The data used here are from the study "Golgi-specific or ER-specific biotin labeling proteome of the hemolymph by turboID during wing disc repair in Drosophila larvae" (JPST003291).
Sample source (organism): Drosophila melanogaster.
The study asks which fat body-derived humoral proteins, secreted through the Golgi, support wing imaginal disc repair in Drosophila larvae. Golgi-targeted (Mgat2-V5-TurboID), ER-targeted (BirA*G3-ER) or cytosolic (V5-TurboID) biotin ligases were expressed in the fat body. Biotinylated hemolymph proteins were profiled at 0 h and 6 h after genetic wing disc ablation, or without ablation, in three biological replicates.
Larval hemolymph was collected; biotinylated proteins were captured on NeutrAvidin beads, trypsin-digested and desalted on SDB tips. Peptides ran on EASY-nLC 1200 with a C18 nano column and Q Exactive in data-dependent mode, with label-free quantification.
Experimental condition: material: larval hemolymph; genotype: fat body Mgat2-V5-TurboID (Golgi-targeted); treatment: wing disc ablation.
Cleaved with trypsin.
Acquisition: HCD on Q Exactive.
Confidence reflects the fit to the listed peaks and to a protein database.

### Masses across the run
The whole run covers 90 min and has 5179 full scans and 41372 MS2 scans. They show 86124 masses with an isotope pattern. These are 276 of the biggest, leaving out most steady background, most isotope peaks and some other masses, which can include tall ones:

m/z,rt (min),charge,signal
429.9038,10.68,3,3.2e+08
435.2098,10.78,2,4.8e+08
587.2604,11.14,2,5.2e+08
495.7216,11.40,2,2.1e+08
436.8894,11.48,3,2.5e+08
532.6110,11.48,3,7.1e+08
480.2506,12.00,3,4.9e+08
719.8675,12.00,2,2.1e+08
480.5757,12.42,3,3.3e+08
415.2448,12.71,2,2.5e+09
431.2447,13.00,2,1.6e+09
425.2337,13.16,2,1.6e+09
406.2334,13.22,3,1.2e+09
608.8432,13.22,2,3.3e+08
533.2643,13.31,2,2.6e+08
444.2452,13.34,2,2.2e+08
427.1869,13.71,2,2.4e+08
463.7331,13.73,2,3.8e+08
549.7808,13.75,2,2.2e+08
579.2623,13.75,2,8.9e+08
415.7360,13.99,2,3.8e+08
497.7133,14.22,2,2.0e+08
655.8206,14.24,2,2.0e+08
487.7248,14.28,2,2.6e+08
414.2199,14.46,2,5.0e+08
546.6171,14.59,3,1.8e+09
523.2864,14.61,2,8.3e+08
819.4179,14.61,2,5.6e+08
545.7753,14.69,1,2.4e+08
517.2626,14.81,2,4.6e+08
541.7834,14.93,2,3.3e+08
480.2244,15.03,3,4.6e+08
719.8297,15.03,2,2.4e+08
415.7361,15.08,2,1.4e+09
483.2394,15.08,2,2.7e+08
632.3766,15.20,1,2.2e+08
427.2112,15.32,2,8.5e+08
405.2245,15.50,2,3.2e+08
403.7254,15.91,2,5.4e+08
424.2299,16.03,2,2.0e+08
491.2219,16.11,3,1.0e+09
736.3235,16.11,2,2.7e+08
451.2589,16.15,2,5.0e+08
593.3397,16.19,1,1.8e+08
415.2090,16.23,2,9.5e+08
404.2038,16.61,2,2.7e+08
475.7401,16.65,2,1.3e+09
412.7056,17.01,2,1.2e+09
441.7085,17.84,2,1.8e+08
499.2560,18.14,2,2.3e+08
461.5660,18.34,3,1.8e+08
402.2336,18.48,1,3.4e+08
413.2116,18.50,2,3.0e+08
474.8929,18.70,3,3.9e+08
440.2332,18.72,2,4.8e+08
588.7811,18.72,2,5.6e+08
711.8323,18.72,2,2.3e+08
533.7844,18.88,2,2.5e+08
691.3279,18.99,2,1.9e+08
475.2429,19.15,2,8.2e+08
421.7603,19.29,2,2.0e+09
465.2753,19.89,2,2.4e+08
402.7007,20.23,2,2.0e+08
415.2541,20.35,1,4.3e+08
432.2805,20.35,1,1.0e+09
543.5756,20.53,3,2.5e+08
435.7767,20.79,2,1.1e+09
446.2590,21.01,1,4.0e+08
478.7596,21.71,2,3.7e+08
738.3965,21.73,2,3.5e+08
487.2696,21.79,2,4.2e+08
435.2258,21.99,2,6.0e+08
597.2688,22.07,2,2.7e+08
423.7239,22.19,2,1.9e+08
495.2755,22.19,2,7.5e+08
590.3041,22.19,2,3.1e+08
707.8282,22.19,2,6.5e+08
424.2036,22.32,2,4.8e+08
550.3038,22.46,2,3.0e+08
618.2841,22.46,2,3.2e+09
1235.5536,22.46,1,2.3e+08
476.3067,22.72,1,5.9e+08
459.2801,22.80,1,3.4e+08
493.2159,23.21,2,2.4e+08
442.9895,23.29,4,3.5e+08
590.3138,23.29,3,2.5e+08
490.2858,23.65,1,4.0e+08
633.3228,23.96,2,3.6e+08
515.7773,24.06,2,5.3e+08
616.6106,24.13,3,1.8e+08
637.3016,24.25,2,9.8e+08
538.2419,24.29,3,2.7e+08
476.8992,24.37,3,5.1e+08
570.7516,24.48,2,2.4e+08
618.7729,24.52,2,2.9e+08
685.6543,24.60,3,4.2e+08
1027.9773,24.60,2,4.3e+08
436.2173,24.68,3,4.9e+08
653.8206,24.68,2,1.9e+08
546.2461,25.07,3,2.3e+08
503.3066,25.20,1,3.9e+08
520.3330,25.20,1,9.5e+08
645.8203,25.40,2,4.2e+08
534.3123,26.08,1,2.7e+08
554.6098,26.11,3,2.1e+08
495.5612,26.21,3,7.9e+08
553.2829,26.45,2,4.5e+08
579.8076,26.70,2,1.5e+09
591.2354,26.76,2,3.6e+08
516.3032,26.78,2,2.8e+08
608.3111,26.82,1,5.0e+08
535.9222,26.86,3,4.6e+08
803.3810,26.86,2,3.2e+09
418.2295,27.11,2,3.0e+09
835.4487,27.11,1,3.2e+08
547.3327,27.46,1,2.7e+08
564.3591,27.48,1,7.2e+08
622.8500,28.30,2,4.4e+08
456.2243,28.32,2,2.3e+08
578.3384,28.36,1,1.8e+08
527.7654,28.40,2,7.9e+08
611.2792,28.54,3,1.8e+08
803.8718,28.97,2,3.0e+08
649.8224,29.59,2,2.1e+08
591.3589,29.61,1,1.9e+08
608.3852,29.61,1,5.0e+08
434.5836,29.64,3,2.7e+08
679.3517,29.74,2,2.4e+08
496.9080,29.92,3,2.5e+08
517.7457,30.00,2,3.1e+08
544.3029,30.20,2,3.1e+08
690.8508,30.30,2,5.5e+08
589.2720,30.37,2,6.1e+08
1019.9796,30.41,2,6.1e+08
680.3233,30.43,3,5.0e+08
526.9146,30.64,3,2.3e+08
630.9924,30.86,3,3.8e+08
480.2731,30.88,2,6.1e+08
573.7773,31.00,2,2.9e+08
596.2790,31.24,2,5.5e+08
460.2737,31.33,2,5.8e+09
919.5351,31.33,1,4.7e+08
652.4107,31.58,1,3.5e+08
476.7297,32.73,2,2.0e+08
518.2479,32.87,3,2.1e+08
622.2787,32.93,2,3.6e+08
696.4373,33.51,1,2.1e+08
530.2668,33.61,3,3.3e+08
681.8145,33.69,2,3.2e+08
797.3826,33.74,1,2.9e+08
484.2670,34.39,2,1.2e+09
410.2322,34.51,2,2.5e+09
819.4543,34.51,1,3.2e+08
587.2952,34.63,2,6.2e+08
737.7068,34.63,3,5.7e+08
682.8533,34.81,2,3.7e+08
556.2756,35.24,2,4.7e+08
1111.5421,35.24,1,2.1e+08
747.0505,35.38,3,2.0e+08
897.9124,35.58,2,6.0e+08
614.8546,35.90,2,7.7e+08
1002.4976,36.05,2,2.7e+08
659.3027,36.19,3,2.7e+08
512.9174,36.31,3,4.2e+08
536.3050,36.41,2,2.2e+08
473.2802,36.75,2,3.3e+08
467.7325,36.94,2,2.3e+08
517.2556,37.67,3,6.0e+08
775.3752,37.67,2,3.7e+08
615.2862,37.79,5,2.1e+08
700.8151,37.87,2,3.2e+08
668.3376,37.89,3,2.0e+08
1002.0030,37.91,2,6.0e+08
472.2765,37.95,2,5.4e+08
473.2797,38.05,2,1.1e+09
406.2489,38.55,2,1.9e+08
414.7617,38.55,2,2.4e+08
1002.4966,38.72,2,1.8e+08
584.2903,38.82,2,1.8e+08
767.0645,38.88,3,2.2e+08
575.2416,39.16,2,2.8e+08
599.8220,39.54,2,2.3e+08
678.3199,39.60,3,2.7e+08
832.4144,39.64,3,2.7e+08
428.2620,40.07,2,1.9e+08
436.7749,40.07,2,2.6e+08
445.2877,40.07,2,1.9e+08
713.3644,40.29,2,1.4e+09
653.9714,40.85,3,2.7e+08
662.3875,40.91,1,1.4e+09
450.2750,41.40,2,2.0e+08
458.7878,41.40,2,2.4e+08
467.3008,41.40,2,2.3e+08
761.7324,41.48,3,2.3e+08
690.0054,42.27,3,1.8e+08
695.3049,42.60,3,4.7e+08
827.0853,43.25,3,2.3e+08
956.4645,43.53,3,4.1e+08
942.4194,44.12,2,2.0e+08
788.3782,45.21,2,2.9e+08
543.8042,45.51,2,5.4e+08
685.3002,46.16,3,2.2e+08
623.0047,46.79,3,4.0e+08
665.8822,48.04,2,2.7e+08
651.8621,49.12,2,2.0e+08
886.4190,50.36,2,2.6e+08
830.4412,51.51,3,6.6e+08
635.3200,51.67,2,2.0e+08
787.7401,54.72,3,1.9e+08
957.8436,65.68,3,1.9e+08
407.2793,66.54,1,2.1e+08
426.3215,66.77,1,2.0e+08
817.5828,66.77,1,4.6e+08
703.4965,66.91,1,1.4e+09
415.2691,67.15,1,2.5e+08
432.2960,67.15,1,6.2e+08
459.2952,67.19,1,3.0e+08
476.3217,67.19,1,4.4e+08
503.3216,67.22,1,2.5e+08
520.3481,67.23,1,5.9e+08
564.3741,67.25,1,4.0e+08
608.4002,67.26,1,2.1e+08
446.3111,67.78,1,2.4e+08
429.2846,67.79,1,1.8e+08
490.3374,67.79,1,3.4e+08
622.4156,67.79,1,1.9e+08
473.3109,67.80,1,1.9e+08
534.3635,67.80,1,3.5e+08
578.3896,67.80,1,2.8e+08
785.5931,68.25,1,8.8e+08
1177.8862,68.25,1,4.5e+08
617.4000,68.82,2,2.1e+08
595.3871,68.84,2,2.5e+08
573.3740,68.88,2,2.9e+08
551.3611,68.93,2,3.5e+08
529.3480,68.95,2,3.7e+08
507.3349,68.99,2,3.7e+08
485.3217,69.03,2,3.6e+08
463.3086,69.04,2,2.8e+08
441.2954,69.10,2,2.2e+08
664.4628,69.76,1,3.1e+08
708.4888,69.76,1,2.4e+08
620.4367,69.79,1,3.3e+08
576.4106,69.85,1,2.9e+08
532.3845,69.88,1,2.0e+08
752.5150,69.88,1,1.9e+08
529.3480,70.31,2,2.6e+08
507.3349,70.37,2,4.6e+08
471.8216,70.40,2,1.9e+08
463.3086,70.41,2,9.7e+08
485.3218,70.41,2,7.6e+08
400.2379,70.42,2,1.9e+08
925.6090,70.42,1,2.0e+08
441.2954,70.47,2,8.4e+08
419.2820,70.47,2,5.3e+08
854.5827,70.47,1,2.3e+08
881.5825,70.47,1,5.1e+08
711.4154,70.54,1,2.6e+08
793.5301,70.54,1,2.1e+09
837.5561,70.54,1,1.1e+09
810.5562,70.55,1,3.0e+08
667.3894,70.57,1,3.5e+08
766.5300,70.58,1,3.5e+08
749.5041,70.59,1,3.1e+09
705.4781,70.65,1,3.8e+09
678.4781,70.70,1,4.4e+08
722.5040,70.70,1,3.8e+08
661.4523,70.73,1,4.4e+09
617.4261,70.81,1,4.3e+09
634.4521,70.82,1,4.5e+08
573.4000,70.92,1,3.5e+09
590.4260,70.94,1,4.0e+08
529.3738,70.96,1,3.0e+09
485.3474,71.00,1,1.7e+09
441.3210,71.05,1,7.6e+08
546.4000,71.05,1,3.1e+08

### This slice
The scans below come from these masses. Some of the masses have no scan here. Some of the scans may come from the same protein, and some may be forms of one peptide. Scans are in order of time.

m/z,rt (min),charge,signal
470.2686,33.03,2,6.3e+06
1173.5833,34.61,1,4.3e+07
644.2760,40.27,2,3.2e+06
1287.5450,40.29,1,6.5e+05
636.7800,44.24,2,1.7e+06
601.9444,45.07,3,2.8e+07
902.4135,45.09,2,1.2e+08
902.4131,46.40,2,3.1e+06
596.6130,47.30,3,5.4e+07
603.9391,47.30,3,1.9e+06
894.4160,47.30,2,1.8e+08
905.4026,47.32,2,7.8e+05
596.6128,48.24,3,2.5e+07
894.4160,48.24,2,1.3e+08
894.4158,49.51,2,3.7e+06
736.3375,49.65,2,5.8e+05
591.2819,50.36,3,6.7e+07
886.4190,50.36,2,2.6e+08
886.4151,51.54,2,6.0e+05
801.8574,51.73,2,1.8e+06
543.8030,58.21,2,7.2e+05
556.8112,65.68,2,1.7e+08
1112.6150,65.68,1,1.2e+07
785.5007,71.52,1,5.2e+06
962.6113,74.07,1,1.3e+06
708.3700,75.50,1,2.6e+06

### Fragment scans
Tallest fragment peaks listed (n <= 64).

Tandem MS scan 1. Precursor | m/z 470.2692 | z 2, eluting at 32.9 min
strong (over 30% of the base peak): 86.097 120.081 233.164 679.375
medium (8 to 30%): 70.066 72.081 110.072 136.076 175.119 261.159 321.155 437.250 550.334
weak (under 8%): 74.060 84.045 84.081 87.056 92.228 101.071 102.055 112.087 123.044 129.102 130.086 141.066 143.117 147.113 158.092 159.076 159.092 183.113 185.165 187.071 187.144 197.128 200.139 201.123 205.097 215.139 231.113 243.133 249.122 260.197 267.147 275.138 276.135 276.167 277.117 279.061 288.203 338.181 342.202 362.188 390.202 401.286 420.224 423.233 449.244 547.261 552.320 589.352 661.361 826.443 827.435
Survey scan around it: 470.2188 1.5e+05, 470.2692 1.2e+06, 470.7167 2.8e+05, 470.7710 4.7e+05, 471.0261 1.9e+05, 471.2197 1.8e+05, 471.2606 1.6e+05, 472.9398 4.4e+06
Best hit: LFEIVYR
Confidence: 99%
Source protein: Larval serum protein 1 alpha chain (Lsp1alpha, P11995) (or a close relative)
Labelled peaks:
72.081,Imm-V
84.045,Imm-E-H2O
86.097,Imm-L/I
102.055,Imm-E
112.087,Imm-R-NH3
120.081,Imm-F
136.076,Imm-Y
158.092,y_1-NH3
175.119,y_1
215.139,int(EI-CO)
233.164,a_2
243.133,int(EI)
249.122,int(FE-CO)
261.159,b_2
277.117,int(FE)
321.155,y_2-NH3
338.181,y_2
342.202,int(EIV)
390.202,b_3
420.224,y_3-NH3
437.250,y_3
550.334,y_4
661.361,y_5-H2O
679.375,y_5
826.443,y_6

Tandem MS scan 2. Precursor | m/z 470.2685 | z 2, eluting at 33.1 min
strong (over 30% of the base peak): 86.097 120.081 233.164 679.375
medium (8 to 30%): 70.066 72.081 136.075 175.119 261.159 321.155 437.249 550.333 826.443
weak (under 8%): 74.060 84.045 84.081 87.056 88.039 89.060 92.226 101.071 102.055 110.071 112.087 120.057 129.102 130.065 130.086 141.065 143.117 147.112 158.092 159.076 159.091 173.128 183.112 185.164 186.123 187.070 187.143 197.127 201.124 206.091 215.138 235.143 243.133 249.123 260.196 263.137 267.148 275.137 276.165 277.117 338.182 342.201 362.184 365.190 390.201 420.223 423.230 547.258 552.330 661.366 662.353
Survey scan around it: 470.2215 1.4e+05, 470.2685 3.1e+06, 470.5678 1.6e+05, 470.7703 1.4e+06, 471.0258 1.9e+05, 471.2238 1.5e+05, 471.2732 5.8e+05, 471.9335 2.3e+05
Same precursor as scan 1 and at about the same time. Shared peaks include that scan's b_2, b_3, y_1, y_2, y_3, y_4, y_5 and y_6.
Best hit: LFEIVYR
Confidence: 99%
Source protein: Larval serum protein 1 alpha chain (Lsp1alpha, P11995) (or a close relative)
Labelled peaks:
72.081,Imm-V
84.045,Imm-E-H2O
86.097,Imm-L/I
102.055,Imm-E
112.087,Imm-R-NH3
120.081,Imm-F
136.075,Imm-Y
158.092,y_1-NH3
175.119,y_1
215.138,int(EI-CO)
233.164,a_2
235.143,int(VY-CO)
243.133,int(EI)
249.123,int(FE-CO)
261.159,b_2
263.137,int(VY)
277.117,int(FE)
321.155,y_2-NH3
338.182,y_2
342.201,int(EIV)
390.201,b_3
420.223,y_3-NH3
437.249,y_3
550.333,y_4
661.366,y_5-H2O
662.353,y_5-NH3
679.375,y_5
826.443,y_6

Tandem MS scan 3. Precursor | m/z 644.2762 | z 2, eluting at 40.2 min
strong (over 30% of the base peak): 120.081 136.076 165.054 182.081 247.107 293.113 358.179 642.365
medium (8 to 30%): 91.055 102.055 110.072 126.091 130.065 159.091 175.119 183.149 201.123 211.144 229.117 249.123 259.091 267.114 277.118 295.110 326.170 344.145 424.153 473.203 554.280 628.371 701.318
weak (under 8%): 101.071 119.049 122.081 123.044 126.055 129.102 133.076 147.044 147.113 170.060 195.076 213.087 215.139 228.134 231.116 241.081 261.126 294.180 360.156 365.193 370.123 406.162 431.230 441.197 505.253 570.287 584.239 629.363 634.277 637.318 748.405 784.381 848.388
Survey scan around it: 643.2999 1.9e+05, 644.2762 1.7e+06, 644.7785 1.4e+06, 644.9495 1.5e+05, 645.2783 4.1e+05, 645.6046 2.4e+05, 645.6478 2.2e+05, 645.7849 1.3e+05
Best hit: VEDPLM(ox)FEEY
Confidence: 99%
Source protein: Larval serum protein 1 alpha chain (Lsp1alpha, P11995)
Labelled peaks:
102.055,Imm-E
120.081,Imm-F
136.076,Imm-Y
182.081,y_1
183.149,int(PL-CO)
201.123,a_2
211.144,int(PL)
213.087,int(DP)
229.117,b_2
241.081,int(EE-H2O)
249.123,int(FE-CO)
259.091,int(EE)
261.126,int(LM(ox))
267.114,int(M(ox)F-CO)
277.118,int(FE)
293.113,y_2-H2O
295.110,int(M(ox)F)
326.170,int(DPL)
344.145,b_3
358.179,int(PLM(ox))
406.162,int(FEE)
424.153,int(M(ox)FE)
441.197,b_4
473.203,int(DPLM(ox))
554.280,b_5
637.318,b_6-CH4SO
701.318,b_6
784.381,b_7-CH4SO
848.388,b_7

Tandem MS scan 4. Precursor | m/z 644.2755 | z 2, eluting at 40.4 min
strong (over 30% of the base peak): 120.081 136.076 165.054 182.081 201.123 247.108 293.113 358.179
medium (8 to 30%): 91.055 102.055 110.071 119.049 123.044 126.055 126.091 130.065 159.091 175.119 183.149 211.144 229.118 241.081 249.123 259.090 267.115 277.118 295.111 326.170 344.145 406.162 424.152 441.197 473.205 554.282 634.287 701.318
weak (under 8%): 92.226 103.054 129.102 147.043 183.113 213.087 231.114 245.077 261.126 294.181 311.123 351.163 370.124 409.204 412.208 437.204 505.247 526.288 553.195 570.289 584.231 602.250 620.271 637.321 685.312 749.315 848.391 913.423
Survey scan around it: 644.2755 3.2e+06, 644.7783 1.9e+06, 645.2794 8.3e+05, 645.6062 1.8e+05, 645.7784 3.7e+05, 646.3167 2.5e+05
The same precursor as scan 3 and at about the same time. The peaks in common include that scan's b_2, b_3, b_4, b_5, b_6, b_7 and y_1.
Best hit: VEDPLM(ox)FEEY
Confidence: 99%
Source protein: Larval serum protein 1 alpha chain (Lsp1alpha, P11995)
Labelled peaks:
102.055,Imm-E
120.081,Imm-F
136.076,Imm-Y
182.081,y_1
183.149,int(PL-CO)
201.123,a_2
211.144,int(PL)
213.087,int(DP)
229.118,b_2
241.081,int(EE-H2O)
245.077,int(ED)
249.123,int(FE-CO)
259.090,int(EE)
261.126,int(LM(ox))
267.115,int(M(ox)F-CO)
277.118,int(FE)
293.113,y_2-H2O
295.111,int(M(ox)F)
311.123,y_2
326.170,int(DPL)
344.145,b_3
358.179,int(PLM(ox))
406.162,int(FEE)
424.152,int(M(ox)FE)
441.197,b_4
473.205,int(DPLM(ox))
505.247,int(PLM(ox)F)
526.288,a_5
553.195,int(M(ox)FEE)
554.282,b_5
634.287,int(PLM(ox)FE)
637.321,b_6-CH4SO
701.318,b_6
848.391,b_7
913.423,b_8-CH4SO

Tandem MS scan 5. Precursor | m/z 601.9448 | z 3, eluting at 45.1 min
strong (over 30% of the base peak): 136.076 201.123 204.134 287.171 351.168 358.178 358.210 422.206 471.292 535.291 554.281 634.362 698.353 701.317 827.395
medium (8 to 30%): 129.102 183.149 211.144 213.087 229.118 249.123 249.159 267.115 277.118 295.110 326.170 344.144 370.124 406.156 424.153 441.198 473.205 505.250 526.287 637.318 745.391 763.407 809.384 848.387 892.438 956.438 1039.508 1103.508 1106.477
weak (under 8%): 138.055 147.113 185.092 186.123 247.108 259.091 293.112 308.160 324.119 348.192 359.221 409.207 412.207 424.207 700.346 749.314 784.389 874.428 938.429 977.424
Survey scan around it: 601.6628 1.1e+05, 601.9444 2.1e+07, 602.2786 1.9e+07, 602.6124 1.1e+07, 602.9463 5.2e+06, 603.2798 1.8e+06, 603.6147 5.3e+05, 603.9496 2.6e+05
Relative to scan 3, the neutral mass is about 516.27 Da heavier. The peaks in common include scan 3's b_2, b_3, b_4, b_5, b_6 and b_7. Moved by the same mass: that scan's y_1 to 698.353 (y_6 here).
Best hit: VEDPLM(ox)FEEYIAM(ox)GK
Confidence: 99%
Source protein: Larval serum protein 1 alpha chain (Lsp1alpha, P11995)
Labelled peaks:
129.102,y_1-H2O
136.076,Imm-Y
147.113,y_1
183.149,int(PL-CO)
185.092,int(DP-CO)
186.123,y_2-H2O
201.123,a_2
204.134,y_2
211.144,int(PL)
213.087,int(DP)
229.118,b_2
249.123,int(FE-CO)
259.091,int(EE)
267.115,int(M(ox)F-CO)
277.118,int(FE)
287.171,y_3-CH4SO
293.112,int(EY)
295.110,int(M(ox)F)
326.170,int(DPL)
344.144,b_3
348.192,int(YIA)
351.168,y_3
358.178,int(PLM(ox))
358.210,y_4-CH4SO
422.206,y_4
424.153,int(M(ox)FE)
441.198,b_4
471.292,y_5-CH4SO
473.205,int(DPLM(ox))
505.250,int(PLM(ox)F)
526.287,a_5
535.291,y_5
554.281,b_5
637.318,b_6-CH4SO
698.353,y_6
701.317,b_6
784.389,b_7-CH4SO
809.384,y_7-H2O
827.395,y_7
848.387,b_7
892.438,y_8-CH4SO
938.429,y_8-H2O
956.438,y_8
977.424,b_8
1039.508,y_9-CH4SO
1103.508,y_9
1106.477,b_9

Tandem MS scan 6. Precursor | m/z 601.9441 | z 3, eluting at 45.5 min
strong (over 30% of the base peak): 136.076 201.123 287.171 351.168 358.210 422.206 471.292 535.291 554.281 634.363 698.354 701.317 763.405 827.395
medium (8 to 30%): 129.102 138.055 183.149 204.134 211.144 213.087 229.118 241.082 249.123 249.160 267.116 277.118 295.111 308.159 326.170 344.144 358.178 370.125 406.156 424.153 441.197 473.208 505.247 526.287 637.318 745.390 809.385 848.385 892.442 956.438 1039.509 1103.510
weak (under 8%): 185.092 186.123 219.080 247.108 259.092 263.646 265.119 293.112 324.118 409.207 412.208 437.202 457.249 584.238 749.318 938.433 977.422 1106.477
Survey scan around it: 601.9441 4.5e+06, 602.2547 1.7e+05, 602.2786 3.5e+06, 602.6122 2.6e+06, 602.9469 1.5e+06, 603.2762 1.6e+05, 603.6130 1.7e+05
The same precursor as scan 5 and at about the same time. Recurring here: that scan's y_2, y_3, y_4, y_5, y_6, y_7, y_8 and y_9.
Best hit: VEDPLM(ox)FEEYIAM(ox)GK
Confidence: 99%
Source protein: Larval serum protein 1 alpha chain (Lsp1alpha, P11995)
Labelled peaks:
129.102,y_1-H2O
136.076,Imm-Y
183.149,int(PL-CO)
185.092,int(DP-CO)
186.123,y_2-H2O
201.123,a_2
204.134,y_2
211.144,int(PL)
213.087,int(DP)
219.080,int(AM(ox))
229.118,b_2
241.082,int(EE-H2O)
249.123,int(FE-CO)
259.092,int(EE)
265.119,int(EY-CO)
267.116,int(M(ox)F-CO)
277.118,int(FE)
287.171,y_3-CH4SO
293.112,int(EY)
295.111,int(M(ox)F)
326.170,int(DPL)
344.144,b_3
351.168,y_3
358.178,int(PLM(ox))
358.210,y_4-CH4SO
422.206,y_4
424.153,int(M(ox)FE)
441.197,b_4
471.292,y_5-CH4SO
473.208,int(DPLM(ox))
505.247,int(PLM(ox)F)
526.287,a_5
535.291,y_5
554.281,b_5
637.318,b_6-CH4SO
698.354,y_6
701.317,b_6
809.385,y_7-H2O
827.395,y_7
848.385,b_7
892.442,y_8-CH4SO
938.433,y_8-H2O
956.438,y_8
977.422,b_8
1039.509,y_9-CH4SO
1103.510,y_9
1106.477,b_9

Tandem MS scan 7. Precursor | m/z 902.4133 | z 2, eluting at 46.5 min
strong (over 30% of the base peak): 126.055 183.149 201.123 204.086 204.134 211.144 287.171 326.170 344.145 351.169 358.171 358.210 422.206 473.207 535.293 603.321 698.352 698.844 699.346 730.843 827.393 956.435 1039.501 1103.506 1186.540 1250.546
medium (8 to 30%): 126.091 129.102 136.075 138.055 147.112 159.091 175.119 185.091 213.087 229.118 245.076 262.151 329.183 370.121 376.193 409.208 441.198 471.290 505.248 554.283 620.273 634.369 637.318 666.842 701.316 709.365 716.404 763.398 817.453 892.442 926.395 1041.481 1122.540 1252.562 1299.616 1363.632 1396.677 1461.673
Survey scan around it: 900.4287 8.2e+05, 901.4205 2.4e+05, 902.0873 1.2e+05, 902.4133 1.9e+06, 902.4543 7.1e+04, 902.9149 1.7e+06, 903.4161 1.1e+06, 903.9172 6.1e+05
The same neutral mass as scan 5, at another charge. Shared peaks include scan 5's y_2, y_3, y_4, y_5, y_6, y_7, y_8 and y_9.
Best hit: VEDPLM(ox)FEEYIAM(ox)GK
Confidence: 99%
Source protein: Larval serum protein 1 alpha chain (Lsp1alpha, P11995)
Labelled peaks:
129.102,y_1-H2O
136.075,Imm-Y
147.112,y_1
201.123,a_2
204.134,y_2
229.118,b_2
287.171,y_3-CH4SO
326.170,int(DPL)
344.145,b_3
351.169,y_3
358.210,y_4-CH4SO
422.206,y_4
441.198,b_4
471.290,y_5-CH4SO
473.207,int(DPLM(ox))
505.248,int(PLM(ox)F)
535.293,y_5
554.283,b_5
637.318,b_6-CH4SO
698.352,y_6
698.844,y_12-CH4SO++
699.346,y_12-CH4SO++ isotope
701.316,b_6
730.843,y_12++
763.398,y_7-CH4SO
827.393,y_7
892.442,y_8-CH4SO
956.435,y_8
1039.501,y_9-CH4SO
1103.506,y_9
1186.540,y_10-CH4SO
1250.546,y_10
1363.632,y_11
1396.677,y_12-CH4SO

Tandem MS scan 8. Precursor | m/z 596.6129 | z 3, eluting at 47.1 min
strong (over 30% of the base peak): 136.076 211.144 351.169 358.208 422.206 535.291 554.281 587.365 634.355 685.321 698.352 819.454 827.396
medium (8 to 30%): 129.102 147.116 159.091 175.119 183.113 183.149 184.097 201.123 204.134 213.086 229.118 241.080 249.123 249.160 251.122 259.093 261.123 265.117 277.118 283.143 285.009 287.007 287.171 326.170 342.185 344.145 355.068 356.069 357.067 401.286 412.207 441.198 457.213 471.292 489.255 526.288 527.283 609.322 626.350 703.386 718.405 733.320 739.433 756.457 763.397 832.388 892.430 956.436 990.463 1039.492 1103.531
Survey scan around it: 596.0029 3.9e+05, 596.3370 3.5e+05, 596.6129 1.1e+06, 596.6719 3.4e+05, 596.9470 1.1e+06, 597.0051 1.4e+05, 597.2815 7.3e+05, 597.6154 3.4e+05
Compared with scan 6, this peptide measures about 15.99 Da lighter. Recurring here: that scan's b_5, y_2, y_3, y_4, y_5, y_6, y_7 and y_8. Moved by the same mass: scan 6's b_6 to 685.321, b_7 to 832.388.
Best hit: VEDPLMFEEYIAM(ox)GK
Confidence: 99%
Source protein: Larval serum protein 1 alpha chain (Lsp1alpha, P11995)
Labelled peaks:
129.102,y_1-H2O
136.076,Imm-Y
201.123,a_2
204.134,y_2
229.118,b_2
287.171,y_3-CH4SO
326.170,int(DPL)
342.185,int(PLM)
344.145,b_3
351.169,y_3
358.208,y_4-CH4SO
422.206,y_4
441.198,b_4
457.213,int(DPLM)
471.292,y_5-CH4SO
489.255,int(PLMF)
526.288,a_5
535.291,y_5
554.281,b_5
634.355,y_6-CH4SO
685.321,b_6
698.352,y_6
763.397,y_7-CH4SO
827.396,y_7
832.388,b_7
956.436,y_8

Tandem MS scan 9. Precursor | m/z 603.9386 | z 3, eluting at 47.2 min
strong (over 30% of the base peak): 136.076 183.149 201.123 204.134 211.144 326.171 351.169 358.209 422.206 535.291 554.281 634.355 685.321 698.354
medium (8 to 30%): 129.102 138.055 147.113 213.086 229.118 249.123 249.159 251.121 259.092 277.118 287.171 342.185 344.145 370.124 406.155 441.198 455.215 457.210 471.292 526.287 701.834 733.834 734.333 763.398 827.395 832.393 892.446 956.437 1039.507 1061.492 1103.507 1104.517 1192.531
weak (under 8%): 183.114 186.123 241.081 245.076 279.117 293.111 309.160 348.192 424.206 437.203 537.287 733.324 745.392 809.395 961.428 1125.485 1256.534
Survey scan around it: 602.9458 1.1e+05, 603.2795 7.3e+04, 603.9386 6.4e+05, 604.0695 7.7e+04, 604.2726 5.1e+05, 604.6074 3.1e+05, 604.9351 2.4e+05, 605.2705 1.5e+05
Relative to scan 5, this peptide measures about 5.98 Da heavier. The peaks in common include that scan's b_4, b_5, y_1, y_2, y_3, y_4, y_5 and y_6.
Best hit: VEDPLMFEEYIAM(ox)GK with a sodium ion in place of a proton (+21.982 Da) (unlocalised)
Confidence: 90%
Source protein: Larval serum protein 1 alpha chain (Lsp1alpha, P11995)
Labelled peaks:
129.102,y_1-H2O
136.076,Imm-Y
147.113,y_1
183.149,int(PL-CO)
186.123,y_2-H2O
201.123,a_2
204.134,y_2
211.144,int(PL)
213.086,int(DP)
229.118,b_2
245.076,int(ED)
249.123,int(FE-CO)
251.121,int(MF-CO)
277.118,int(FE)
279.117,int(MF)
287.171,y_3-CH4SO
326.171,int(DPL)
342.185,int(PLM)
344.145,b_3
348.192,int(YIA)
351.169,y_3
358.209,y_4-CH4SO
422.206,y_4
441.198,b_4
455.215,int(EDPL)
457.210,int(DPLM)
471.292,y_5-CH4SO
526.287,a_5
535.291,y_5
554.281,b_5
634.355,y_6-CH4SO
685.321,b_6
698.354,y_6
701.834,y_12-CH4SO++
733.834,y_12++
734.333,y_12++ isotope
832.393,b_7
961.428,b_8
1061.492,y_9-CH4SO
1125.485,y_9
1192.531,y_10-CH4SO
1256.534,y_10

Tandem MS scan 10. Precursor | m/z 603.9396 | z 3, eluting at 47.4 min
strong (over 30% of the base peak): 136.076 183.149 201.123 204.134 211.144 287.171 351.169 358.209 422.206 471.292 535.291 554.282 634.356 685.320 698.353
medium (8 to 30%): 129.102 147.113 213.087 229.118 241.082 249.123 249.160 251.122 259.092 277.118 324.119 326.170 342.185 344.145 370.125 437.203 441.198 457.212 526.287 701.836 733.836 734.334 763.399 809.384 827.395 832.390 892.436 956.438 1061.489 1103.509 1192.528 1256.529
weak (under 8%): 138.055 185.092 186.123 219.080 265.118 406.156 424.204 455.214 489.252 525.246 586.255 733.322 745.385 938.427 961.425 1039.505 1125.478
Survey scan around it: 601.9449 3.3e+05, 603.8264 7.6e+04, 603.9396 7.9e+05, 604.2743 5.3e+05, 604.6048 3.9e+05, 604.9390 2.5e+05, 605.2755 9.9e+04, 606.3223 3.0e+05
Same precursor as scan 9 and at about the same time. A modification may sit on another residue here, which would move the fragments between the two sites. The peaks in common include scan 9's y_1, y_2, y_3, y_4, y_5, y_6, y_10 and y_12++.
Best hit: VEDPLMFEEYIAM(ox)GK with a sodium ion in place of a proton (+21.982 Da) (unlocalised)
Confidence: 90%
Source protein: Larval serum protein 1 alpha chain (Lsp1alpha, P11995)
Labelled peaks:
129.102,y_1-H2O
136.076,Imm-Y
147.113,y_1
183.149,int(PL-CO)
185.092,int(DP-CO)
186.123,y_2-H2O
201.123,a_2
204.134,y_2
211.144,int(PL)
213.087,int(DP)
219.080,int(AM(ox))
229.118,b_2
287.171,y_3-CH4SO
326.170,int(DPL)
342.185,int(PLM)
344.145,b_3
351.169,y_3
358.209,y_4-CH4SO
422.206,y_4
441.198,b_4
455.214,int(EDPL)
457.212,int(DPLM)
471.292,y_5-CH4SO
489.252,int(PLMF)
526.287,a_5
535.291,y_5
554.282,b_5
634.356,y_6-CH4SO
685.320,b_6
698.353,y_6
701.836,y_12-CH4SO++
733.836,y_12++
734.334,y_12++ isotope
763.399,y_7-CH4SO
809.384,y_7-H2O
827.395,y_7
832.390,b_7
1061.489,y_9-CH4SO
1192.528,y_10-CH4SO
1256.529,y_10

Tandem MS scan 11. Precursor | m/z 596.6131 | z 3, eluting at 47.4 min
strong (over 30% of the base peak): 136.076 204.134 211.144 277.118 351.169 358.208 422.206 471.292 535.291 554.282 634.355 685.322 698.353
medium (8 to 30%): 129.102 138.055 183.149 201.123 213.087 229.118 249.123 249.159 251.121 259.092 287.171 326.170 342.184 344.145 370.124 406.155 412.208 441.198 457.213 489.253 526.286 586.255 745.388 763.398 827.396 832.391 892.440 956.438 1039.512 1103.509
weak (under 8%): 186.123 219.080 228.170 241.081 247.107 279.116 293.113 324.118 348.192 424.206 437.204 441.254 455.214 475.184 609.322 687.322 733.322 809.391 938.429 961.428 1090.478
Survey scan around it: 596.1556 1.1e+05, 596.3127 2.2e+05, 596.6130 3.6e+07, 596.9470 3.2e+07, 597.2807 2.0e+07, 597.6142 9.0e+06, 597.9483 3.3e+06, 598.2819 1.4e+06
Same precursor as scan 8 and at about the same time. Recurring here: scan 8's b_7, y_2, y_3, y_4, y_5, y_6, y_7 and y_8.
Best hit: VEDPLMFEEYIAM(ox)GK
Confidence: 99%
Source protein: Larval serum protein 1 alpha chain (Lsp1alpha, P11995)
Labelled peaks:
129.102,y_1-H2O
136.076,Imm-Y
183.149,int(PL-CO)
186.123,y_2-H2O
201.123,a_2
204.134,y_2
211.144,int(PL)
213.087,int(DP)
219.080,int(AM(ox))
229.118,b_2
241.081,int(EE-H2O)
249.123,int(FE-CO)
251.121,int(MF-CO)
259.092,int(EE)
277.118,int(FE)
279.116,int(MF)
287.171,y_3-CH4SO
293.113,int(EY)
326.170,int(DPL)
342.184,int(PLM)
344.145,b_3
348.192,int(YIA)
351.169,y_3
358.208,y_4-CH4SO
422.206,y_4
441.198,b_4
455.214,int(EDPL)
457.213,int(DPLM)
471.292,y_5-CH4SO
489.253,int(PLMF)
526.286,a_5
535.291,y_5
554.282,b_5
634.355,y_6-CH4SO
685.322,b_6
698.353,y_6
763.398,y_7-CH4SO
809.391,y_7-H2O
827.396,y_7
832.391,b_7
892.440,y_8-CH4SO
938.429,y_8-H2O
956.438,y_8
961.428,b_8
1039.512,y_9-CH4SO
1090.478,b_9
1103.509,y_9

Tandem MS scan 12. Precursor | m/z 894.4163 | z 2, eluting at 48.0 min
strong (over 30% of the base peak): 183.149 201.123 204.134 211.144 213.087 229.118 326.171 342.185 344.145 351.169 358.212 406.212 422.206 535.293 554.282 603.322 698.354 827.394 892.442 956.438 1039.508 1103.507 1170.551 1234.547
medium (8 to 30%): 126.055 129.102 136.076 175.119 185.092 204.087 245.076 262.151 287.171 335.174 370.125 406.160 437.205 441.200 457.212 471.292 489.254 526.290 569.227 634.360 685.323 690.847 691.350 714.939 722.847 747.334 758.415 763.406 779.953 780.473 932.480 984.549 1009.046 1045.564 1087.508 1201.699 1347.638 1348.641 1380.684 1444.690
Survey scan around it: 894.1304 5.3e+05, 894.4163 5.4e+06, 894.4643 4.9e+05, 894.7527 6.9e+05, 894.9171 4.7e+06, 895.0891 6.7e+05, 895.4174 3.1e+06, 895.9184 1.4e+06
Same neutral mass as scan 11, at another charge. Shared peaks include that scan's y_2, y_3, y_4, y_5, y_6, y_7, y_8 and y_9.
Best hit: VEDPLMFEEYIAM(ox)GK
Confidence: 99%
Source protein: Larval serum protein 1 alpha chain (Lsp1alpha, P11995)
Labelled peaks:
129.102,y_1-H2O
136.076,Imm-Y
183.149,int(PL-CO)
185.092,int(DP-CO)
201.123,a_2
204.134,y_2
211.144,int(PL)
213.087,int(DP)
229.118,b_2
245.076,int(ED)
287.171,y_3-CH4SO
326.171,int(DPL)
342.185,int(PLM)
344.145,b_3
351.169,y_3
406.160,int(FEE)
422.206,y_4
441.200,b_4
457.212,int(DPLM)
471.292,y_5-CH4SO
489.254,int(PLMF)
526.290,a_5
535.293,y_5
554.282,b_5
569.227,int(FEEY)
685.323,b_6
690.847,y_12-CH4SO++
691.350,y_12-CH4SO++ isotope
698.354,y_6
722.847,y_12++
747.334,int(PLMFEE)
827.394,y_7
892.442,y_8-CH4SO
956.438,y_8
1039.508,y_9-CH4SO
1103.507,y_9
1170.551,y_10-CH4SO
1234.547,y_10
1347.638,y_11
1348.641,y_11 isotope
1380.684,y_12-CH4SO
1444.690,y_12

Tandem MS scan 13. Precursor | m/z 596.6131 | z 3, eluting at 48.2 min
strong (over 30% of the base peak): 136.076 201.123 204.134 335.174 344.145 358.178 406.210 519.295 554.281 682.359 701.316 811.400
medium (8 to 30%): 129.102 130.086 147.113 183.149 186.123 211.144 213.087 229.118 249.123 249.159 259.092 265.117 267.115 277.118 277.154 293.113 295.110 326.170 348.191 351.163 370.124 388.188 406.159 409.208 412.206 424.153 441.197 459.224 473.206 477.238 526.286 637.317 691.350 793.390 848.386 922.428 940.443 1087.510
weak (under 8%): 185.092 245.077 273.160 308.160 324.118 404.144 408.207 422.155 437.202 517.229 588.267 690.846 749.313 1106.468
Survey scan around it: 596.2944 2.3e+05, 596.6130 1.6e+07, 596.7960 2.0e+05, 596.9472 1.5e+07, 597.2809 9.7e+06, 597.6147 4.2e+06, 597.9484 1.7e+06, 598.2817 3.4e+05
Same precursor as scan 11. A modification may sit on another residue here, which would move the fragments between the two sites. Shared peaks include scan 11's b_2, b_3, b_4, b_5 and y_2.
Best hit: VEDPLM(ox)FEEYIAMGK
Confidence: 99%
Source protein: Larval serum protein 1 alpha chain (Lsp1alpha, P11995)
Labelled peaks:
129.102,y_1-H2O
130.086,y_1-NH3
136.076,Imm-Y
147.113,y_1
183.149,int(PL-CO)
185.092,int(DP-CO)
186.123,y_2-H2O
201.123,a_2
204.134,y_2
211.144,int(PL)
213.087,int(DP)
229.118,b_2
245.077,int(ED)
249.123,int(FE-CO)
249.159,int(YI-CO)
259.092,int(EE)
265.117,int(EY-CO)
267.115,int(M(ox)F-CO)
277.118,int(FE)
277.154,int(YI)
293.113,int(EY)
295.110,int(M(ox)F)
326.170,int(DPL)
335.174,y_3
344.145,b_3
348.191,int(YIA)
358.178,int(PLM(ox))
404.144,int(EEY-H2O)
406.159,int(FEE)
406.210,y_4
422.155,int(EEY)
424.153,int(M(ox)FE)
441.197,b_4
473.206,int(DPLM(ox))
519.295,y_5
526.286,a_5
554.281,b_5
637.317,b_6-CH4SO
682.359,y_6
701.316,b_6
793.390,y_7-H2O
811.400,y_7
848.386,b_7
922.428,y_8-H2O
940.443,y_8
1087.510,y_9
1106.468,b_9

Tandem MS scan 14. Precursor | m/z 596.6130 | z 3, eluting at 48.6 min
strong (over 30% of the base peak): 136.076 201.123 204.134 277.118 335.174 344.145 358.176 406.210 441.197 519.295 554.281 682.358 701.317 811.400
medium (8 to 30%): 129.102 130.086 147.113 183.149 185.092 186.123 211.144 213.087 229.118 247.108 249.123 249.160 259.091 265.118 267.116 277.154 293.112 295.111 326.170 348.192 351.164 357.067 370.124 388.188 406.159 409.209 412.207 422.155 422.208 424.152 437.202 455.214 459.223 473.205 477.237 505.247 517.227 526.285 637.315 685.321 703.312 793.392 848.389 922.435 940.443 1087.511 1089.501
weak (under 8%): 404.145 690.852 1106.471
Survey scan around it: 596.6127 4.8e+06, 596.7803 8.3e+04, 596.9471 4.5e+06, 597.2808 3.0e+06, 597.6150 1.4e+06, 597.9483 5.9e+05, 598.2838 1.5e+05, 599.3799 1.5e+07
The same precursor as scan 11. A modification may sit on another residue here, which would move the fragments between the two sites. Shared peaks include that scan's b_2, b_3, b_4, b_5 and y_2.
Best hit: VEDPLM(ox)FEEYIAMGK
Confidence: 99%
Source protein: Larval serum protein 1 alpha chain (Lsp1alpha, P11995)
Labelled peaks:
129.102,y_1-H2O
130.086,y_1-NH3
136.076,Imm-Y
147.113,y_1
183.149,int(PL-CO)
185.092,int(DP-CO)
186.123,y_2-H2O
201.123,a_2
204.134,y_2
211.144,int(PL)
213.087,int(DP)
229.118,b_2
249.123,int(FE-CO)
249.160,int(YI-CO)
259.091,int(EE)
265.118,int(EY-CO)
267.116,int(M(ox)F-CO)
277.118,int(FE)
277.154,int(YI)
293.112,int(EY)
295.111,int(M(ox)F)
326.170,int(DPL)
335.174,y_3
344.145,b_3
348.192,int(YIA)
358.176,int(PLM(ox))
404.145,int(EEY-H2O)
406.159,int(FEE)
406.210,y_4
422.155,int(EEY)
424.152,int(M(ox)FE)
441.197,b_4
455.214,int(EDPL)
473.205,int(DPLM(ox))
477.237,int(EYIA)
505.247,int(PLM(ox)F)
519.295,y_5
526.285,a_5
554.281,b_5
637.315,b_6-CH4SO
682.358,y_6
701.317,b_6
793.392,y_7-H2O
811.400,y_7
848.389,b_7
922.435,y_8-H2O
940.443,y_8
1087.511,y_9
1106.471,b_9

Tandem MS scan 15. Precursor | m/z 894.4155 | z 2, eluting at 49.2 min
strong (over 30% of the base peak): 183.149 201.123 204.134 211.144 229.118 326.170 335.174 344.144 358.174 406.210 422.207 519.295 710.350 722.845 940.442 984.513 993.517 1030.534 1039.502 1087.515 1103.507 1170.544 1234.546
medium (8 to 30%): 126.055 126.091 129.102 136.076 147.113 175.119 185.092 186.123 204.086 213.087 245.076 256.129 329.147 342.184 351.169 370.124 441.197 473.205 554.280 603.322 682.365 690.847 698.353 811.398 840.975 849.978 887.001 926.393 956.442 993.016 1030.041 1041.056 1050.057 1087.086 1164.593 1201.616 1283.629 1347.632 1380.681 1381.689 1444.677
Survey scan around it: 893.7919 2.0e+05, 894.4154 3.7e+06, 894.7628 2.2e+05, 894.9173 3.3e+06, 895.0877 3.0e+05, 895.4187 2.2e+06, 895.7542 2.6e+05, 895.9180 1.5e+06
Same neutral mass as scan 8, at another charge, but 2 min later. A modification may sit on another residue here, which would move the fragments between the two sites. Recurring here: scan 8's b_2, b_3, b_4, b_5 and y_2.
Best hit: VEDPLM(ox)FEEYIAMGK
Confidence: 99%
Source protein: Larval serum protein 1 alpha chain (Lsp1alpha, P11995)
Labelled peaks:
129.102,y_1-H2O
136.076,Imm-Y
147.113,y_1
183.149,int(PL-CO)
185.092,int(DP-CO)
186.123,y_2-H2O
201.123,a_2
204.134,y_2
211.144,int(PL)
213.087,int(DP)
229.118,b_2
245.076,int(ED)
326.170,int(DPL)
335.174,y_3
344.144,b_3
406.210,y_4
441.197,b_4
473.205,int(DPLM(ox))
519.295,y_5
554.280,b_5
682.365,y_6
690.847,y_12-CH4SO++
722.845,y_12++
811.398,y_7
940.442,y_8
1087.515,y_9
1170.544,y_10-CH4SO
1234.546,y_10
1283.629,y_11-CH4SO
1347.632,y_11
1380.681,y_12-CH4SO
1381.689,y_12-CH4SO isotope
1444.677,y_12

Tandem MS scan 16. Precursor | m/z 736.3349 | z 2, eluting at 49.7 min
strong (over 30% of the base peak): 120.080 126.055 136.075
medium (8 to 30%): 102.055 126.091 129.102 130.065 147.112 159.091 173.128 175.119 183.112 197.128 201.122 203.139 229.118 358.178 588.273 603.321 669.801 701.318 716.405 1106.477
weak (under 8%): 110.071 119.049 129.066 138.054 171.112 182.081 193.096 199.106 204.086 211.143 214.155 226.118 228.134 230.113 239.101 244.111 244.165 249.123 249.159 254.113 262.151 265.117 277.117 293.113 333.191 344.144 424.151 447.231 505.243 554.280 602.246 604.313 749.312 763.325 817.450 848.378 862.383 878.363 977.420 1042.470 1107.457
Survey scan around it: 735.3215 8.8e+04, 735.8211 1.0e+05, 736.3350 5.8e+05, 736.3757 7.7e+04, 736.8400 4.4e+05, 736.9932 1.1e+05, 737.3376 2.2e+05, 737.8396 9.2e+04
Against scan 3, this peptide measures about 184.12 Da heavier. Recurring here: scan 3's b_2, b_3, b_5, b_6 and b_7.
Best hit: VEDPLM(ox)FEEYIA
Confidence: 80%
Source protein: Larval serum protein 1 alpha chain (Lsp1alpha, P11995), if the peptide is right
Labelled peaks:
102.055,Imm-E
120.080,Imm-F
136.075,Imm-Y
201.122,a_2
203.139,y_2
229.118,b_2
344.144,b_3
358.178,int(PLM(ox))
424.151,int(M(ox)FE)
505.243,int(PLM(ox)F)
554.280,b_5
701.318,b_6
763.325,int(PLM(ox)FEE)
848.378,b_7
977.420,b_8
1042.470,b_9-CH4SO
1106.477,b_9

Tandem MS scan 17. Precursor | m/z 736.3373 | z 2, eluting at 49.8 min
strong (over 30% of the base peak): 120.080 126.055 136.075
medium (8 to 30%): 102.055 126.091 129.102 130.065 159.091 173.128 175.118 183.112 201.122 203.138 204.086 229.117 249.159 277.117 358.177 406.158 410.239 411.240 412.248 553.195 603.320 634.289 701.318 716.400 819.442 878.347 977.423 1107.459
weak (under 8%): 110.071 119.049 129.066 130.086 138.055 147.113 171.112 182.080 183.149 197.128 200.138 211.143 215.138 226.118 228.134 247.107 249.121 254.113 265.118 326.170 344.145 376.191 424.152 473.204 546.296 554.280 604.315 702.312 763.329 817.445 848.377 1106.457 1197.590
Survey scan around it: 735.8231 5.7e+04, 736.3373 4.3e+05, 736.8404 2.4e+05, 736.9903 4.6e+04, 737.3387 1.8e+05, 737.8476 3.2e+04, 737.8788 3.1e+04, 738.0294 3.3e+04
Against scan 3, the neutral mass is about 184.12 Da heavier. The peaks in common include scan 3's b_2, b_3, b_5, b_6 and b_7.
Best hit: VEDPLM(ox)FEEYIA
Confidence: 90%
Source protein: Larval serum protein 1 alpha chain (Lsp1alpha, P11995)
Labelled peaks:
102.055,Imm-E
120.080,Imm-F
136.075,Imm-Y
201.122,a_2
203.138,y_2
229.117,b_2
326.170,int(DPL)
344.145,b_3
358.177,int(PLM(ox))
406.158,int(FEE)
424.152,int(M(ox)FE)
473.204,int(DPLM(ox))
553.195,int(M(ox)FEE)
554.280,b_5
634.289,int(PLM(ox)FE)
701.318,b_6
763.329,int(PLM(ox)FEE)
848.377,b_7
977.423,b_8
1106.457,b_9
1107.459,b_9 isotope

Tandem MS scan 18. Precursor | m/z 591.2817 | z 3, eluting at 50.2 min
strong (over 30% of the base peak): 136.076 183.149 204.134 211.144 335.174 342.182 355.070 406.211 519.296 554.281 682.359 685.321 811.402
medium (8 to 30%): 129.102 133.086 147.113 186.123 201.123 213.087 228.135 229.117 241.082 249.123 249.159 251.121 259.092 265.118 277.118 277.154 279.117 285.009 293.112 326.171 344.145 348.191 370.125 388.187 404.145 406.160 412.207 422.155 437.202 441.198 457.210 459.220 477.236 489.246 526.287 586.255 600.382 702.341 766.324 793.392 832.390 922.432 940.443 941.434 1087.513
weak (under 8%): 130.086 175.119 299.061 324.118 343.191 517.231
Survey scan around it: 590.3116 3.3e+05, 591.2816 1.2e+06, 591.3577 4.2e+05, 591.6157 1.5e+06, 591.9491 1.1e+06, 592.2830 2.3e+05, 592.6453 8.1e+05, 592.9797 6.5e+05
Against scan 15, this peptide measures about 15.99 Da lighter. Shared peaks include scan 15's y_2, y_3, y_4, y_5, y_6, y_7, y_8 and y_9.
Best hit: VEDPLMFEEYIAMGK
Confidence: 99%
Source protein: Larval serum protein 1 alpha chain (Lsp1alpha, P11995)
Labelled peaks:
129.102,y_1-H2O
130.086,y_1-NH3
136.076,Imm-Y
147.113,y_1
183.149,int(PL-CO)
186.123,y_2-H2O
201.123,a_2
204.134,y_2
211.144,int(PL)
213.087,int(DP)
229.117,b_2
241.082,int(EE-H2O)
249.123,int(FE-CO)
249.159,int(YI-CO)
251.121,int(MF-CO)
259.092,int(EE)
265.118,int(EY-CO)
277.118,int(FE)
277.154,int(YI)
279.117,int(MF)
293.112,int(EY)
326.171,int(DPL)
335.174,y_3
342.182,int(PLM)
344.145,b_3
348.191,int(YIA)
404.145,int(EEY-H2O)
406.160,int(FEE)
406.211,y_4
422.155,int(EEY)
441.198,b_4
457.210,int(DPLM)
477.236,int(EYIA)
519.296,y_5
526.287,a_5
554.281,b_5
682.359,y_6
685.321,b_6
793.392,y_7-H2O
811.402,y_7
832.390,b_7
922.432,y_8-H2O
940.443,y_8
1087.513,y_9

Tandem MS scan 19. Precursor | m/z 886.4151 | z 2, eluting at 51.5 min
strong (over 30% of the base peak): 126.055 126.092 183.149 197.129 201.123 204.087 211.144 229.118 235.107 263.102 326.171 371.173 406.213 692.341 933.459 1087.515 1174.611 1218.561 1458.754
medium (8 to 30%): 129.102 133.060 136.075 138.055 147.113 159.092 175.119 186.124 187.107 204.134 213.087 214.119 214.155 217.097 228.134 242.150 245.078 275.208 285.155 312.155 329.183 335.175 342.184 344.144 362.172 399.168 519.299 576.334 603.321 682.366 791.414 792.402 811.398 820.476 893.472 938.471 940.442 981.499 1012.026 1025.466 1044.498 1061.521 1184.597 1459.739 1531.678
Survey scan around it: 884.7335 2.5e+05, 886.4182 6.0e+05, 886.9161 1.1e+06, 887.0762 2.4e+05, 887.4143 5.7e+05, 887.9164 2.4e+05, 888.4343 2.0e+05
The same neutral mass as scan 18, at another charge. Recurring here: that scan's y_2, y_3, y_4, y_5, y_6, y_7, y_8 and y_9.
Best hit: VEDPLMFEEYIAMGK
Confidence: 99%
Source protein: Larval serum protein 1 alpha chain (Lsp1alpha, P11995)
Labelled peaks:
129.102,y_1-H2O
136.075,Imm-Y
147.113,y_1
186.124,y_2-H2O
187.107,y_2-NH3
201.123,a_2
204.134,y_2
229.118,b_2
326.171,int(DPL)
335.175,y_3
342.184,int(PLM)
344.144,b_3
406.213,y_4
519.299,y_5
682.366,y_6
811.398,y_7
940.442,y_8
1087.515,y_9
1218.561,y_10

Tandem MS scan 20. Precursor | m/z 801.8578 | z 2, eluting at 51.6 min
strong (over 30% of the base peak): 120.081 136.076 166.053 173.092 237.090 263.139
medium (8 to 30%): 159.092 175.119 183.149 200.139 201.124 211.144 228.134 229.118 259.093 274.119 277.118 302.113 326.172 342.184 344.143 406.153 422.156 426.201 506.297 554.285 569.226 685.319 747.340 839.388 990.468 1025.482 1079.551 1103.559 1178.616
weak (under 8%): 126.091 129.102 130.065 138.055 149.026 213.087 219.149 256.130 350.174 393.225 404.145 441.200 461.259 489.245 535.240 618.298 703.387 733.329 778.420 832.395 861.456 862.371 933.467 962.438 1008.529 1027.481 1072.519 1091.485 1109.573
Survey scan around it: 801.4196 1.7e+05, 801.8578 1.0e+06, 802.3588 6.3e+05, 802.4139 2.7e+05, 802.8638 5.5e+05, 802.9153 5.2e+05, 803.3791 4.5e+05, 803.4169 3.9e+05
Relative to scan 17, this peptide measures about 131.04 Da heavier. The peaks in common include scan 17's b_2, b_3 and b_5.
Best hit: VEDPLMFEEYIAM(ox)
Confidence: 99%
Source protein: Larval serum protein 1 alpha chain (Lsp1alpha, P11995)
Labelled peaks:
120.081,Imm-F
136.076,Imm-Y
166.053,y_1
173.092,y_2-CH4SO
201.124,a_2
229.118,b_2
237.090,y_2
326.172,int(DPL)
342.184,int(PLM)
344.143,b_3
350.174,y_3
404.145,int(EEY-H2O)
422.156,int(EEY)
441.200,b_4
535.240,int(EEYI)
554.285,b_5
569.226,int(FEEY)
618.298,int(PLMFE)
685.319,b_6
747.340,int(PLMFEE)
832.395,b_7

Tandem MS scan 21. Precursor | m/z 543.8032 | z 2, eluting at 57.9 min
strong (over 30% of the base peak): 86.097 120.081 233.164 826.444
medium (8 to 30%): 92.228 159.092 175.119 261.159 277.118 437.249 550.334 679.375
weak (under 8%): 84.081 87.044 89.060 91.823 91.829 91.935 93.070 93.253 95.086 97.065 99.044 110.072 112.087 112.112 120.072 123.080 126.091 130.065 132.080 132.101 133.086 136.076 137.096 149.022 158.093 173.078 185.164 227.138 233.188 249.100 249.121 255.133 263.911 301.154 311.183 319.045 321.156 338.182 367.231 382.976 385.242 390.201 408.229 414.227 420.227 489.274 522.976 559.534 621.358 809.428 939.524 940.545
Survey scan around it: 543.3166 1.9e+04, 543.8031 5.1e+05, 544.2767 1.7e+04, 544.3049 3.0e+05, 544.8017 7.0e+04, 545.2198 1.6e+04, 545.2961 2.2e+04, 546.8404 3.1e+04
Relative to scan 1, the neutral mass is about 147.07 Da heavier. Recurring here: that scan's y_1, y_2, y_3, y_4, y_5 and y_6. Shifted by that mass: that scan's b_2 to 408.229 (b_3 here).
Best hit: FLFEIVYR
Confidence: 99%
Source protein: Larval serum protein 1 alpha chain (Lsp1alpha, P11995) (or a close relative)
Labelled peaks:
86.097,Imm-L/I
112.087,Imm-R-NH3
120.081,Imm-F
136.076,Imm-Y
158.093,y_1-NH3
175.119,y_1
233.164,a_2
249.121,int(FE-CO)
261.159,b_2
277.118,int(FE)
321.156,y_2-NH3
338.182,y_2
390.201,int(LFE)
408.229,b_3
420.227,y_3-NH3
437.249,y_3
550.334,y_4
679.375,y_5
826.444,y_6
939.524,y_7

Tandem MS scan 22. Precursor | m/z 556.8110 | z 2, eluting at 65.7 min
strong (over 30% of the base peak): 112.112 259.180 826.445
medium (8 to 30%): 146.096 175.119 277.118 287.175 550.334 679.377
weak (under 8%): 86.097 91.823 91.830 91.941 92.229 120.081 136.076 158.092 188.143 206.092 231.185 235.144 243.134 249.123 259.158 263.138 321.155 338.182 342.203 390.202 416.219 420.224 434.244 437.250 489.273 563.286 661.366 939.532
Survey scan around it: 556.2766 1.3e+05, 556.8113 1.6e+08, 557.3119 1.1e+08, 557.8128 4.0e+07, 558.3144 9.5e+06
Compared with scan 21, the neutral mass is about 26.02 Da heavier. The peaks in common include that scan's y_1, y_2, y_3, y_4, y_5, y_6 and y_7. Shifted by that mass: scan 21's b_2 to 287.175, b_3 to 434.244.
Best hit: (+26)-FLFEIVYR
Confidence: 90%
Source protein: Larval serum protein 1 alpha chain (Lsp1alpha, P11995) (or a close relative)
Labelled peaks:
86.097,Imm-L/I
120.081,Imm-F
136.076,Imm-Y
146.096,a_1
158.092,y_1-NH3
175.119,y_1
235.144,int(VY-CO)
243.134,int(EI)
249.123,int(FE-CO)
259.180,a_2
263.138,int(VY)
277.118,int(FE)
287.175,b_2
321.155,y_2-NH3
338.182,y_2
342.203,int(EIV)
390.202,int(LFE)
420.224,y_3-NH3
434.244,b_3
437.250,y_3
489.273,int(FEIV)
550.334,y_4
563.286,b_4
661.366,y_5-H2O
679.377,y_5
826.445,y_6
939.532,y_7

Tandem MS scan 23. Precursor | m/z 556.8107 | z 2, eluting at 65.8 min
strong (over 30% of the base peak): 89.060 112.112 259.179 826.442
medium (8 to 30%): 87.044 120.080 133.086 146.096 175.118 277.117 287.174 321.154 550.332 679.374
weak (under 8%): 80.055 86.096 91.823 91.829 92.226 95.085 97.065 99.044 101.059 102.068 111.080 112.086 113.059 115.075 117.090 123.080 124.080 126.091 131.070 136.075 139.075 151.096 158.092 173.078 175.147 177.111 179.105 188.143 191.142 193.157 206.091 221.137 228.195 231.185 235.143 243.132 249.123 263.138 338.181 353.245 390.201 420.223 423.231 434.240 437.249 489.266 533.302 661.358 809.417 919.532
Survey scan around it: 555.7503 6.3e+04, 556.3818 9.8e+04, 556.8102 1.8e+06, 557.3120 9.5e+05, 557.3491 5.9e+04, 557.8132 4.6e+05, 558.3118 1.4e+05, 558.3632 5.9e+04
Same precursor as scan 22 and at about the same time. The peaks in common include scan 22's b_2, b_3, y_1, y_2, y_3, y_4, y_5 and y_6.
Best hit: (+26)-FLFEIVYR
Confidence: 85%
Source protein: Larval serum protein 1 alpha chain (Lsp1alpha, P11995) (or a close relative)
Labelled peaks:
86.096,Imm-L/I
112.086,Imm-R-NH3
120.080,Imm-F
136.075,Imm-Y
146.096,a_1
158.092,y_1-NH3
175.118,y_1
235.143,int(VY-CO)
243.132,int(EI)
249.123,int(FE-CO)
259.179,a_2
263.138,int(VY)
277.117,int(FE)
287.174,b_2
321.154,y_2-NH3
338.181,y_2
390.201,int(LFE)
420.223,y_3-NH3
434.240,b_3
437.249,y_3
489.266,int(FEIV)
533.302,y_4-NH3
550.332,y_4
661.358,y_5-H2O
679.374,y_5
809.417,y_6-NH3
826.442,y_6

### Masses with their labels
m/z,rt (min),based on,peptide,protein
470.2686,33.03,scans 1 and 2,LFEIVYR,Lsp1alpha (or a close relative)
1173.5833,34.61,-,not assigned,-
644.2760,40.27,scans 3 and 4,VEDPLM(ox)FEEY,Lsp1alpha
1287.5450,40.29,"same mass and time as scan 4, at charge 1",VEDPLM(ox)FEEY,Lsp1alpha
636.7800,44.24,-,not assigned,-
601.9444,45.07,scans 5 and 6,VEDPLM(ox)FEEYIAM(ox)GK,Lsp1alpha
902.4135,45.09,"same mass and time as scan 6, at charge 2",VEDPLM(ox)FEEYIAM(ox)GK,Lsp1alpha
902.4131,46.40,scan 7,VEDPLM(ox)FEEYIAM(ox)GK,Lsp1alpha
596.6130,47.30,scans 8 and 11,VEDPLMFEEYIAM(ox)GK,Lsp1alpha
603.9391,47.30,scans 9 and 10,"VEDPLMFEEYIAM(ox)GK, carrying a sodium ion in place of a proton (+21.982 Da) at an undetermined site",Lsp1alpha
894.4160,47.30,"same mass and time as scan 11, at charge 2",VEDPLMFEEYIAM(ox)GK,Lsp1alpha
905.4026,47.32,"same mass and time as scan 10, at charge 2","VEDPLMFEEYIAM(ox)GK and a sodium ion in place of a proton (+21.982 Da), position not fixed by the fragments",Lsp1alpha
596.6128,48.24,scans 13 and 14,VEDPLM(ox)FEEYIAMGK,Lsp1alpha
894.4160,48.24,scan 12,VEDPLMFEEYIAM(ox)GK,Lsp1alpha
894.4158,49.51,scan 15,VEDPLM(ox)FEEYIAMGK,Lsp1alpha
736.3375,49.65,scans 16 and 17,VEDPLM(ox)FEEYIA,Lsp1alpha
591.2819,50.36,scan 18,VEDPLMFEEYIAMGK,Lsp1alpha
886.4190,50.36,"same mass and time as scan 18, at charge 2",VEDPLMFEEYIAMGK,Lsp1alpha
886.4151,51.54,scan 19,VEDPLMFEEYIAMGK,Lsp1alpha
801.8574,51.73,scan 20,VEDPLMFEEYIAM(ox),Lsp1alpha
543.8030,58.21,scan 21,FLFEIVYR,Lsp1alpha (or a close relative)
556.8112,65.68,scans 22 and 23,(+26)-FLFEIVYR,Lsp1alpha (or a close relative)
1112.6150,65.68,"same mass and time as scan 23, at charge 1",(+26)-FLFEIVYR,Lsp1alpha (or a close relative)
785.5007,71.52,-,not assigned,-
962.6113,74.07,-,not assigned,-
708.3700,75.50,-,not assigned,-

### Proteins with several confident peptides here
- Scans 1, 2, 3, 4, 5, 6, 7, 8, 9, 10, 11, 12, 13, 14, 15, 17, 18, 19, 20, 21, 22 and 23: 6 peptides of Larval serum protein 1 alpha chain (Lsp1alpha, P11995). These scans cover residues 38-60 of its 816 residues. 2 of the peptides could also come from a close relative. Scan 16 may belong here too.